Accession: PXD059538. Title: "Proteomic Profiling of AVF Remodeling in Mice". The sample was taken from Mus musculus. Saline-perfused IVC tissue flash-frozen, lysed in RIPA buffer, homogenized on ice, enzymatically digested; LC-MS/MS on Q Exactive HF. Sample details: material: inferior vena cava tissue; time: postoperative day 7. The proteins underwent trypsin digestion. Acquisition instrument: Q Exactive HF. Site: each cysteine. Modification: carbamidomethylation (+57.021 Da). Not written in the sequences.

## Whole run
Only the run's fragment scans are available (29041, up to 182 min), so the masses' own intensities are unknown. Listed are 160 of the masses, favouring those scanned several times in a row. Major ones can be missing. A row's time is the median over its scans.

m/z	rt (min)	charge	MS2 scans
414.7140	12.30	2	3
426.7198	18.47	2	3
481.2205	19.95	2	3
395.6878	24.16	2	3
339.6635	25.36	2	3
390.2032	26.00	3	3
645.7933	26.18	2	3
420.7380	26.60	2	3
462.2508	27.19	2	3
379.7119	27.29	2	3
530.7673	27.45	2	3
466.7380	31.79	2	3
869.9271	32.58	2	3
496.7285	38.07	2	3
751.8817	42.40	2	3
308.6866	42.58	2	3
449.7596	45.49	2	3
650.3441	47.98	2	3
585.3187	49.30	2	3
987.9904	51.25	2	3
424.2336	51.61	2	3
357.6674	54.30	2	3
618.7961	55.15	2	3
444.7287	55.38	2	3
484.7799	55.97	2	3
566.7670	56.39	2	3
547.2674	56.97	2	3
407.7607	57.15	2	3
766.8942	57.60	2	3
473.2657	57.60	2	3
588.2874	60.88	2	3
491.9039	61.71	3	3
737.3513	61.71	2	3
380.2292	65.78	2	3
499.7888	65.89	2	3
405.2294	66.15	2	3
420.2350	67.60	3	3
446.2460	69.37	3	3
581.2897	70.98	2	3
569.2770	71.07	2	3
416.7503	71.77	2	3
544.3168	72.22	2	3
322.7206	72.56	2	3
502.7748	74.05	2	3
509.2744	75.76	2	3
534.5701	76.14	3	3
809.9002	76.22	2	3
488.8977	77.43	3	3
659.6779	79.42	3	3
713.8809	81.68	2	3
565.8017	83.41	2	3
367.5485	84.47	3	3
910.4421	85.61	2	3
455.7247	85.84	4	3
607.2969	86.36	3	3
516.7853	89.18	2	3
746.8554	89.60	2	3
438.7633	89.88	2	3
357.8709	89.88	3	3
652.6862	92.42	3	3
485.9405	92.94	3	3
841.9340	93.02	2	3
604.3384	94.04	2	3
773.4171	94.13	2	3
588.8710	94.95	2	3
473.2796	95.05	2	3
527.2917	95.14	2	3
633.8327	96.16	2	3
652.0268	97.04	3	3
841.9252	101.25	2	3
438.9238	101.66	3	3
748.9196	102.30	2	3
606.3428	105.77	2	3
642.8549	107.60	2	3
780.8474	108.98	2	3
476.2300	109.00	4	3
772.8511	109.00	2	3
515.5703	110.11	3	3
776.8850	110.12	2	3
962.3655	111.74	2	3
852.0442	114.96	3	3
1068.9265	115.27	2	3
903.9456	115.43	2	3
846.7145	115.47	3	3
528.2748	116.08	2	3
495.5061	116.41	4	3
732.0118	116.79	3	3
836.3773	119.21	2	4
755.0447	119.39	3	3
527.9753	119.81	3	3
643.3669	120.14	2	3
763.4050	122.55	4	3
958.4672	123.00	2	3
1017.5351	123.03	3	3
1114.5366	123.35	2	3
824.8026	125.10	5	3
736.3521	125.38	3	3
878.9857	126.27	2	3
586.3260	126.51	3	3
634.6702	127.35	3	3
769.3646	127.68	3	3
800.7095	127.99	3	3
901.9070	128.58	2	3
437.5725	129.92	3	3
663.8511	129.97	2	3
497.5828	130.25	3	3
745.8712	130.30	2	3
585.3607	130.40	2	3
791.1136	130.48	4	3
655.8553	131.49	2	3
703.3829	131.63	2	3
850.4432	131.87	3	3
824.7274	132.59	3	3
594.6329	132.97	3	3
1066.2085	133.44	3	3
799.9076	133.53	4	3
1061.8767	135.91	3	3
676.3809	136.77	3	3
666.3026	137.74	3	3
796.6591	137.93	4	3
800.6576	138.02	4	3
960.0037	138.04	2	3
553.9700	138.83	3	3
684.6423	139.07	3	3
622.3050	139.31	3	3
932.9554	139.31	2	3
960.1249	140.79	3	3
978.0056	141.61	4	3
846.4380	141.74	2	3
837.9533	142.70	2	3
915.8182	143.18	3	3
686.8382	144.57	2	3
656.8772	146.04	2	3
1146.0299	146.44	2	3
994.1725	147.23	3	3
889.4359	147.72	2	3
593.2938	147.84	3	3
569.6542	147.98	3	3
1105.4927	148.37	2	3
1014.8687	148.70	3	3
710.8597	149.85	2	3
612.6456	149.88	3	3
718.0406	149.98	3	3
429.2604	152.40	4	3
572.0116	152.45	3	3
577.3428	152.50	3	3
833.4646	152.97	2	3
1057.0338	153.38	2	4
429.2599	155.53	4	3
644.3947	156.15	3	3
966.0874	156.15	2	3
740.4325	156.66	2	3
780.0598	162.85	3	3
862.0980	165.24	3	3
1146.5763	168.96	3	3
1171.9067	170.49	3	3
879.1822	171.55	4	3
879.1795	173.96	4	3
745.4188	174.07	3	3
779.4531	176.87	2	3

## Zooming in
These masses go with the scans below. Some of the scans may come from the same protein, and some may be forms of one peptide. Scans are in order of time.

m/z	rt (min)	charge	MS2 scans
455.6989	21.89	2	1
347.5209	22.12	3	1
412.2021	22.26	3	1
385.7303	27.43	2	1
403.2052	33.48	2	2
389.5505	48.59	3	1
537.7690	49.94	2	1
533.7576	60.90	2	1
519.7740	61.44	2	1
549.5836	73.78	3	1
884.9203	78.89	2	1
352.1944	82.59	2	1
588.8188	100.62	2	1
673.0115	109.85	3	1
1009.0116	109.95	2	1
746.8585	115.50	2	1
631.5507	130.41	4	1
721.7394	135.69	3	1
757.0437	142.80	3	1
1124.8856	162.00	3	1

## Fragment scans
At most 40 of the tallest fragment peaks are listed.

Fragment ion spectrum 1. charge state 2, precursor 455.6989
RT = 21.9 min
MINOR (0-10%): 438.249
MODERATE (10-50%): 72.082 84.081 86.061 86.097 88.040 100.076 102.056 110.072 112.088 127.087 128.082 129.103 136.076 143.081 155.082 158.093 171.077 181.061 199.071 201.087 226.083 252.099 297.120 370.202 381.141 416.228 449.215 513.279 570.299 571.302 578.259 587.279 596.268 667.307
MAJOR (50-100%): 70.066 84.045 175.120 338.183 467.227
Proposed peptides:
1. ENAEEYR, probability 99%
From: Prolyl 3-hydroxylase 1 (P3h1, Q3V1T4)
Interpreted peaks:
y1: 175.120
y2: 338.183
y3: 467.227
y4: 596.268
y5: 667.307
y1-NH3: 158.093
y3-H2O: 449.215
y4-H2O: 578.259
b2-H2O: 226.083
b3-H2O: 297.120
a1: 102.056
int. AE: 201.087
imm. E-H2O: 84.045
imm. R-NH3: 112.088
imm. Y: 136.076

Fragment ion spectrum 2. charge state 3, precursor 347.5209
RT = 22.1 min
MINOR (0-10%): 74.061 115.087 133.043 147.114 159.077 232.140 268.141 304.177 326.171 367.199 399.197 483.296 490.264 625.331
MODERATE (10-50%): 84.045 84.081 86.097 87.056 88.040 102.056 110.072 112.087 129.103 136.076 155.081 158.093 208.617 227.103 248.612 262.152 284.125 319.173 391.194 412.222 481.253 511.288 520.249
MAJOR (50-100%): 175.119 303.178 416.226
Proposed peptides:
1. KGPEVNPGSR, probability 99%
From: Isoform SERCA3B of Sarcoplasmic/endoplasmic reticulum calcium ATPase 3 (Atp2a3, Q64518-1) (or a close relative)
Interpreted peaks:
y1: 175.119
y2: 262.152
y3: 319.173
y4: 416.226
y4^2+: 208.617
b4: 412.222
b5: 511.288
b6: 625.331
y1-NH3: 158.093
y4-NH3: 399.197
a5: 483.296
int. GP: 155.081
int. PE: 227.103
int. GPE: 284.125
int. PEV: 326.171
imm. E-H2O: 84.045
imm. K-NH3: 84.081
imm. N: 87.056
imm. E: 102.056
imm. R-NH3: 112.087

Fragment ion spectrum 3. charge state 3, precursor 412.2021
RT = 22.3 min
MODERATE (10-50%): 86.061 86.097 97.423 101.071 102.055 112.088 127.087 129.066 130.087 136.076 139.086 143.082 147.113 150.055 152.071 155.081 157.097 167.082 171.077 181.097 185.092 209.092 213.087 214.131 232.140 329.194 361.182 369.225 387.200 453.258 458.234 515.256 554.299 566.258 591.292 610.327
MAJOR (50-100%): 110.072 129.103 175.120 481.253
Proposed peptides: none found

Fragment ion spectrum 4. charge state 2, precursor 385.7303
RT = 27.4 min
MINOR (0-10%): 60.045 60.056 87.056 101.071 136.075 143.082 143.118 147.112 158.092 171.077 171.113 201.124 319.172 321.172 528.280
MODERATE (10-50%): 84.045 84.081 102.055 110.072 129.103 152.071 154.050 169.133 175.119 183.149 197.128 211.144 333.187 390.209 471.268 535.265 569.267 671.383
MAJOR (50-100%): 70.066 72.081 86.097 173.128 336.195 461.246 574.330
Proposed peptides:
1. VPLQSAR, probability 98%
From: Prolyl 3-hydroxylase 1 (P3h1, Q3V1T4)
Interpreted peaks:
y1: 175.119
y3: 333.187
y4: 461.246
y5: 574.330
y6: 671.383
y6^2+: 336.195
b2: 197.128
y1-NH3: 158.092
a2: 169.133
int. PL-CO: 183.149
int. PL: 211.144
imm. S: 60.045
imm. P: 70.066
imm. V: 72.081
imm. Q-NH3: 84.045
imm. L/I: 86.097
imm. Q: 101.071

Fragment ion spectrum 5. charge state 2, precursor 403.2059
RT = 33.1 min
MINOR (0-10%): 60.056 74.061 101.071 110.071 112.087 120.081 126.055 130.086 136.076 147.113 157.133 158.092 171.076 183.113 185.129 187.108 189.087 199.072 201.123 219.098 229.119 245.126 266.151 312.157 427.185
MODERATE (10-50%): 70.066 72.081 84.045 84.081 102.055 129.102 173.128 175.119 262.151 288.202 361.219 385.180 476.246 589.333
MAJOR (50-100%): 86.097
Proposed peptides:
1. ESLDVSR, probability 95%
From: Prolyl 3-hydroxylase 1 (P3h1, Q3V1T4)
Interpreted peaks:
y1: 175.119
y2: 262.151
y3: 361.219
y4: 476.246
y5: 589.333
y1-NH3: 158.092
y2-NH3: 245.126
b2-H2O: 199.072
b3-H2O: 312.157
b4-H2O: 427.185
a1: 102.055
a2: 189.087
int. SL-CO: 173.128
int. SL-H2O: 183.113
int. VS: 187.108
int. SL: 201.123
int. LD: 229.119
imm. V: 72.081
imm. E-H2O: 84.045
imm. L/I: 86.097
imm. R-NH3: 112.087

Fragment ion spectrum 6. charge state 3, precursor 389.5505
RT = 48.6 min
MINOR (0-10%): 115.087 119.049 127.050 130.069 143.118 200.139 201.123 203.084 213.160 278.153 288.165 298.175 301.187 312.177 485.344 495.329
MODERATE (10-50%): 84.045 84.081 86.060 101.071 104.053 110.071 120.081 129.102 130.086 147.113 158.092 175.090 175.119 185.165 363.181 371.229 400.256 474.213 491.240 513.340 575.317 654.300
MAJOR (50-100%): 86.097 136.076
Proposed peptides:
1. KATVLYQGMR, probability 99%
From: Beta-2-glycoprotein 1 (Apoh, Q01339)
Interpreted peaks:
y1: 175.119
y3: 363.181
y4: 491.240
y5: 654.300
b2: 200.139
b3: 301.187
b4: 400.256
b5: 513.340
y1-NH3: 158.092
y4-NH3: 474.213
b5-H2O: 495.329
a5: 485.344
int. VL-CO: 185.165
int. TV: 201.123
int. VL: 213.160
imm. Q-NH3: 84.045
imm. K-NH3: 84.081
imm. L/I: 86.097
imm. Q: 101.071
imm. M: 104.053
imm. Y: 136.076

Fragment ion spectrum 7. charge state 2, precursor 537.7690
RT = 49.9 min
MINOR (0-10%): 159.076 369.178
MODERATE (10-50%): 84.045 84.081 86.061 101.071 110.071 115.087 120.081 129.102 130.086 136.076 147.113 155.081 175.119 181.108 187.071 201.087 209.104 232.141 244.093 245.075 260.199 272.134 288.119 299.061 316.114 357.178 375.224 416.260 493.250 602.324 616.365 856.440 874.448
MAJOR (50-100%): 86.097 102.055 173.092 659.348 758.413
Proposed peptides:
1. AEEELQDIK, probability 99%
From: Filamin A-interacting protein 1-like (Filip1l, Q6P6L0)
Interpreted peaks:
y1: 147.113
y2: 260.199
y3: 375.224
y5: 616.365
y7: 874.448
b2: 201.087
y1-H2O: 129.102
y1-NH3: 130.086
y7-H2O: 856.440
y8-H2O^2+: 493.250
a2: 173.092
int. LQD: 357.178
imm. E-H2O: 84.045
imm. K-NH3: 84.081
imm. L/I: 86.097
imm. Q: 101.071
imm. E: 102.055

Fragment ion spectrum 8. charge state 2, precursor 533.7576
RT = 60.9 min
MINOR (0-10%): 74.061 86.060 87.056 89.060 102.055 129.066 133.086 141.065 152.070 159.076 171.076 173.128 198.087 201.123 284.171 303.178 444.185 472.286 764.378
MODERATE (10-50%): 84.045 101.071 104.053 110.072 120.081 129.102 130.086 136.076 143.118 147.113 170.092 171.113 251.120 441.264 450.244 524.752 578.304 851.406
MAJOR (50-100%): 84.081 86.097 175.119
Proposed peptides:
1. QSSWQFQR, probability 99%
From: Filamin A-interacting protein 1-like (Filip1l, Q6P6L0)
Interpreted peaks:
y1: 175.119
y2: 303.178
y3: 450.244
y4: 578.304
y5: 764.378
y6: 851.406
b2-H2O: 198.087
a1: 101.071
parent-H2O^2+: 524.752
imm. Q-NH3: 84.045
imm. F: 120.081

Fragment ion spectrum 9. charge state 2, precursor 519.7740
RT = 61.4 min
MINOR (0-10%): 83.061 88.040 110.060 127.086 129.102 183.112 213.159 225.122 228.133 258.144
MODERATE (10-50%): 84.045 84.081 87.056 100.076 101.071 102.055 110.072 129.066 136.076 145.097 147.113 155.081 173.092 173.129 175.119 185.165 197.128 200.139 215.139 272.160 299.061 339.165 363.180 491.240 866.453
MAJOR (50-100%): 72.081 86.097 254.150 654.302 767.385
Relative to scan 6, this peptide measures about 128.10 Da lighter. Recurring here: that scan's y1, y3, y4 and y5. Shifted by that mass: that scan's b3 to 173.092 (b2 here), b4 to 272.160 (b3 here).
Proposed peptides:
1. ATVLYQGMR, probability 99%
From: Beta-2-glycoprotein 1 (Apoh, Q01339)
Interpreted peaks:
y1: 175.119
y3: 363.180
y4: 491.240
y5: 654.302
y6: 767.385
y7: 866.453
b2: 173.092
b3: 272.160
b2-H2O: 155.081
b3-H2O: 254.150
a2: 145.097
int. VL-CO: 185.165
int. VL: 213.159
imm. V: 72.081
imm. Q-NH3: 84.045
imm. L/I: 86.097
imm. Q: 101.071
imm. Y: 136.076

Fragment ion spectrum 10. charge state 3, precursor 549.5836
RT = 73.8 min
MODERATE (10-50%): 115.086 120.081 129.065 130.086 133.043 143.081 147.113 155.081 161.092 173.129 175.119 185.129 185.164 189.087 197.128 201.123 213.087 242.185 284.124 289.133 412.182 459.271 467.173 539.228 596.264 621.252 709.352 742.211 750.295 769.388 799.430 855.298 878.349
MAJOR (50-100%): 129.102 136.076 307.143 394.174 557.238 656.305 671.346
Proposed peptides:
1. TSYDPGEQIVYSCK, probability 99%
From: Beta-2-glycoprotein 1 (Apoh, Q01339)
Interpreted peaks:
y1: 147.113
y2: 307.143
y3: 394.174
y4: 557.238
y5: 656.305
y6: 769.388
b2: 189.087
b4: 467.173
b6: 621.252
b7: 750.295
b8: 878.349
y1-H2O: 129.102
y1-NH3: 130.086
y2-H2O: 289.133
y4-H2O: 539.228
a2: 161.092
int. PG: 155.081
int. DP: 213.087
int. PGE: 284.124
int. PGEQ: 412.182
imm. C(cam): 133.043
imm. Y: 136.076

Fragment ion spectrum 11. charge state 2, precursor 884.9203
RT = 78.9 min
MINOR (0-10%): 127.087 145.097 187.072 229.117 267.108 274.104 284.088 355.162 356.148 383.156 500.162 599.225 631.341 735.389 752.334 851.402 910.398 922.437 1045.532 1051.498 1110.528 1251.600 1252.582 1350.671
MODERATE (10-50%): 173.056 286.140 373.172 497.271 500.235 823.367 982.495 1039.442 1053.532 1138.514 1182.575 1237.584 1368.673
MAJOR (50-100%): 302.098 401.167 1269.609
Proposed peptides:
1. DGEVVSEATQQQHEVL, probability 99%
From: Desmin (Des, P31001)
Interpreted peaks:
y4: 497.271
y8: 982.495
y9: 1053.532
y10: 1182.575
y11: 1269.609
y12: 1368.673
b2: 173.056
b3: 302.098
b4: 401.167
b5: 500.235
y11-H2O: 1251.600
y11-NH3: 1252.582
y12-H2O: 1350.671
b3-H2O: 284.088
b4-H2O: 383.156
a3: 274.104
a4: 373.172
int. GE: 187.072
int. EV: 229.117
int. HE: 267.108
int. GEV: 286.140

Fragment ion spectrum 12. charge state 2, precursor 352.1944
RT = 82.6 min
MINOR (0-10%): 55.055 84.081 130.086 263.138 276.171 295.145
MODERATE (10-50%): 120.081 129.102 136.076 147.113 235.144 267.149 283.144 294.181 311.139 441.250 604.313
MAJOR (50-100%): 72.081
Proposed peptides: unknown

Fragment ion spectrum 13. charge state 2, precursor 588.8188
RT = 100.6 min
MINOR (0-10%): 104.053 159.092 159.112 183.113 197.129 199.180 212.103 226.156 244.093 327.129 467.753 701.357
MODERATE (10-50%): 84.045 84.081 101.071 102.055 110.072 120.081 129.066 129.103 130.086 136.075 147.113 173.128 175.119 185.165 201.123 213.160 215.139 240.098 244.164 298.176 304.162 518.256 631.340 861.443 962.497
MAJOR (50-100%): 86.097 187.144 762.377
Proposed peptides:
1. TLTVMLVDER, probability 99%
From: Filamin A-interacting protein 1-like (Filip1l, Q6P6L0)
Interpreted peaks:
y1: 175.119
y2: 304.162
y4: 518.256
y5: 631.340
y6: 762.377
y7: 861.443
y8: 962.497
b2: 215.139
b2-H2O: 197.129
b3-H2O: 298.176
a2: 187.144
int. TV-CO: 173.128
int. TV-H2O: 183.113
int. LV-CO: 185.165
int. TV: 201.123
int. LV: 213.160
imm. E-H2O: 84.045
imm. L/I: 86.097
imm. E: 102.055
imm. M: 104.053

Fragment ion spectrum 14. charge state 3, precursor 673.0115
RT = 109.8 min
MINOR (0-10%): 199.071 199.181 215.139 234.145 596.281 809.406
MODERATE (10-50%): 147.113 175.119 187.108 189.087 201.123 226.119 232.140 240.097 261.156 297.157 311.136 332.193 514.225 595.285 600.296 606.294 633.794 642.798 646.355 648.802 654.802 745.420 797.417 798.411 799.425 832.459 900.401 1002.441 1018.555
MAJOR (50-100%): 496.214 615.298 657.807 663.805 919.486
Proposed peptides:
1. EQANAVSEAVVSSVNTVANK, probability 99%
From: Gamma-synuclein (Sncg, Q9Z0F7)
Interpreted peaks:
y1: 147.113
y2: 261.156
y3: 332.193
y6: 646.355
y7: 745.420
y8: 832.459
y9: 919.486
y10: 1018.555
b5: 514.225
b9: 900.401
b2-H2O: 240.097
b3-H2O: 311.136
b5-H2O: 496.214
b6-H2O: 595.285
int. VS: 187.108
int. TV: 201.123

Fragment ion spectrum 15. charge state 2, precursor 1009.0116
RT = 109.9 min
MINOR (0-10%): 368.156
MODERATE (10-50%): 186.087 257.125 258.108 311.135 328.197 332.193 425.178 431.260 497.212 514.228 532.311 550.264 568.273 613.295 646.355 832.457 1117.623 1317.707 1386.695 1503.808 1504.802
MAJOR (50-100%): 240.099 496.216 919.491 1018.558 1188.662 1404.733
Same neutral mass as scan 14, at another charge and at about the same time. Recurring here: scan 14's b5, y3, y6, y8, y9 and y10.
Proposed peptides:
1. EQANAVSEAVVSSVNTVANK, probability 99%
From: Gamma-synuclein (Sncg, Q9Z0F7)
Interpreted peaks:
y3: 332.193
y4: 431.260
y5: 532.311
y6: 646.355
y8: 832.457
y9: 919.491
y10: 1018.558
y11: 1117.623
y12: 1188.662
y13: 1317.707
y14: 1404.733
y15: 1503.808
b2: 258.108
b5: 514.228
b6: 613.295
b2-H2O: 240.099
b3-H2O: 311.135
b4-H2O: 425.178
b5-H2O: 496.216
int. AN: 186.087
int. ANA: 257.125
y15 isotope: 1504.802

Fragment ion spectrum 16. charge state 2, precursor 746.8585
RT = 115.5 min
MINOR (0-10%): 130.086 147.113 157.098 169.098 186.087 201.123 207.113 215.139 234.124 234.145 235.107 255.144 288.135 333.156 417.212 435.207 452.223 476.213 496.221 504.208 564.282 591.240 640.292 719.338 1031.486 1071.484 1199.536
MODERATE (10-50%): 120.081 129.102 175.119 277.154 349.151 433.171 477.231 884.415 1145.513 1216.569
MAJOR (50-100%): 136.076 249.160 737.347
Proposed peptides:
1. IYANFFPYGDASK, probability 99%
From: Hippocalcin-like protein 1 (Hpcal1, P62748) (or a close relative)
Interpreted peaks:
y1: 147.113
y2: 234.145
y5: 477.231
y6: 640.292
y7: 737.347
y8: 884.415
y9: 1031.486
y10: 1145.513
y11: 1216.569
b2: 277.154
y1-H2O: 129.102
y1-NH3: 130.086
y7-H2O: 719.338
y11-NH3: 1199.536
a2: 249.160
int. AN: 186.087
int. YA-CO: 207.113
int. YA: 235.107
int. ANF: 333.156
int. YAN: 349.151
int. PYGD: 433.171
int. YANF: 496.221
int. PYGDA: 504.208
int. PYGDAS: 591.240
imm. F: 120.081
imm. Y: 136.076

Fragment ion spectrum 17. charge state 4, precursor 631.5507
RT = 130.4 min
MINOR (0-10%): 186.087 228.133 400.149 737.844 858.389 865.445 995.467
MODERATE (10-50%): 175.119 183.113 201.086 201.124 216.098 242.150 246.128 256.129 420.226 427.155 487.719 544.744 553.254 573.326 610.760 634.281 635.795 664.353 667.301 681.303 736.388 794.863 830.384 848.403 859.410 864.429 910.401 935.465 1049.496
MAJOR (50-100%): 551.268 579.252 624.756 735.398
Proposed peptides:
1. DSSHPVHVDNCILNAEALMCIK, probability 99%
From: Prolyl 3-hydroxylase 1 (P3h1, Q3V1T4)
Interpreted peaks:
y3: 420.226
y4: 551.268
y5: 664.353
y6: 735.398
y7: 864.429
y8: 935.465
y9: 1049.496
b4: 427.155
b8: 859.410
b9^2+: 487.719
b10^2+: 544.744
b11^2+: 624.756
b12^2+: 681.303
b13^2+: 737.844
b14^2+: 794.863
b15^2+: 830.384
int. NA: 186.087
int. AE: 201.086
int. LN: 228.133

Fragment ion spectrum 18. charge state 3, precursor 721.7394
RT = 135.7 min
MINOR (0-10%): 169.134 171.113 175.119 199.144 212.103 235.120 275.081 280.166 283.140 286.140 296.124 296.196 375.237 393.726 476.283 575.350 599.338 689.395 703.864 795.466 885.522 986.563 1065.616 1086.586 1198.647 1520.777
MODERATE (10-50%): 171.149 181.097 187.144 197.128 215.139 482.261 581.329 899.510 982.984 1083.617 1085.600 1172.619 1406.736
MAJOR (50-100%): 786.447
Proposed peptides:
1. TLLGDVPVVADPTVPNVTVTR, probability 99%
From: Rho GDP-dissociation inhibitor 2 (Arhgdib, Q61599)
Interpreted peaks:
y1: 175.119
y3: 375.237
y4: 476.283
y5: 575.350
y6: 689.395
y7: 786.447
y7^2+: 393.726
y8: 885.522
y9: 986.563
y10: 1083.617
y11: 1198.647
b2: 215.139
b6: 599.338
b8: 795.466
y10-H2O: 1065.616
b2-H2O: 197.128
b5-H2O: 482.261
b6-H2O: 581.329
a2: 187.144
int. LG: 171.113
int. PN: 212.103
int. LGD: 286.140
int. VPV: 296.196
Probable co-eluting peptide: VVGGCVANPHSWPWQISLR/3 at m/z 721.70, with b2 199.144, y7 899.510, y9 1172.619, y11 1406.736, y12 1520.777

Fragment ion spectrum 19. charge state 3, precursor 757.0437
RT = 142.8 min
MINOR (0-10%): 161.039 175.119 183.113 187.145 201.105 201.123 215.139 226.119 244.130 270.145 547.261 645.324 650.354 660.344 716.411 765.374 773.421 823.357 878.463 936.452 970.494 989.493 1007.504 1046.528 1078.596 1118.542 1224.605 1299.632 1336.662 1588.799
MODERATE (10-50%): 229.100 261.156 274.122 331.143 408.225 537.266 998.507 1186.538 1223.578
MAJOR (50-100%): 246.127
Proposed peptides:
1. CLGPPSAHLLSEELDLEFNK, probability 99%
From: Prolyl 3-hydroxylase 1 (P3h1, Q3V1T4)
Interpreted peaks:
y2: 261.156
y3: 408.225
y4: 537.266
y5: 650.354
y6: 765.374
y7: 878.463
y8: 1007.504
y10: 1223.578
y11: 1336.662
y18^2+: 998.507
b2: 274.122
b3: 331.143
y2-NH3: 244.130
y8-H2O: 989.493
y9-H2O: 1118.542
a2: 246.127
int. LS-H2O: 183.113
int. LS: 201.123

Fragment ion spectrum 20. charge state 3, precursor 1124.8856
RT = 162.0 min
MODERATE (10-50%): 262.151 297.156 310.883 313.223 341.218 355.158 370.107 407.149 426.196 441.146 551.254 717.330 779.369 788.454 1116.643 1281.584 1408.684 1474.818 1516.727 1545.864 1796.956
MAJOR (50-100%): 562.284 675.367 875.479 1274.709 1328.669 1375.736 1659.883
Proposed peptides:
1. VGALSECPFQGDDSIHNAVTSALQSILGEQTK, probability 90%
From: Thrombospondin-3 (Thbs3, Q05895)
Interpreted peaks:
y5: 562.284
y6: 675.367
y7: 788.454
y8: 875.479
y10: 1116.643
y12: 1274.709
y13: 1375.736
y14: 1474.818
y15: 1545.864
y16: 1659.883
y17: 1796.956
y25^2+: 1328.669
y26^2+: 1408.684
y28^2+: 1516.727
b4: 341.218
b7: 717.330
a4: 313.223

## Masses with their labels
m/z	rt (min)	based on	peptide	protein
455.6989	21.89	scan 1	ENAEEYR	P3h1
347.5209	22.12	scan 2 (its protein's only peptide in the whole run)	KGPEVNPGSR	Atp2a3 (or a close relative) (rests on one peptide)
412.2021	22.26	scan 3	no label	-
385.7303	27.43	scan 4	VPLQSAR	P3h1
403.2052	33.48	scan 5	ESLDVSR	P3h1
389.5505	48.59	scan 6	KATVLYQGMR	Apoh
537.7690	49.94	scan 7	AEEELQDIK	Filip1l
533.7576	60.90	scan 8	QSSWQFQR	Filip1l
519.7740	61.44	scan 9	ATVLYQGMR	Apoh
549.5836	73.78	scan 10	TSYDPGEQIVYSCK	Apoh
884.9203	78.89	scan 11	DGEVVSEATQQQHEVL	Des
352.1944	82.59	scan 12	no label	-
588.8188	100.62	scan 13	TLTVMLVDER	Filip1l
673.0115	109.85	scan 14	EQANAVSEAVVSSVNTVANK	Sncg
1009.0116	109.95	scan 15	EQANAVSEAVVSSVNTVANK	Sncg
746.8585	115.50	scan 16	IYANFFPYGDASK	Hpcal1 (or a close relative)
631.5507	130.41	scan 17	DSSHPVHVDNCILNAEALMCIK	P3h1
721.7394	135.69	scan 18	TLLGDVPVVADPTVPNVTVTR	Arhgdib
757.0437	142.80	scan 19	CLGPPSAHLLSEELDLEFNK	P3h1
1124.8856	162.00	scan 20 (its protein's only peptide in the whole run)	VGALSECPFQGDDSIHNAVTSALQSILGEQTK	Thbs3 (rests on one peptide)

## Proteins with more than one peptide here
- Scans 1, 4, 5, 17 and 19: 5 peptides of Prolyl 3-hydroxylase 1 (P3h1, Q3V1T4). These scans cover residues 126-145, 363-369, 441-447, 533-539 and 584-605 of its 739 residues.
- Scans 6, 9 and 10: 3 peptides of Beta-2-glycoprotein 1 (Apoh, Q01339). These scans cover residues 39-52 and 270-279 of its 345 residues.
- Scans 7, 8 and 13: 3 peptides of Filamin A-interacting protein 1-like (Filip1l, Q6P6L0). These scans cover residues 345-353, 493-502 and 1037-1044 of its 1131 residues.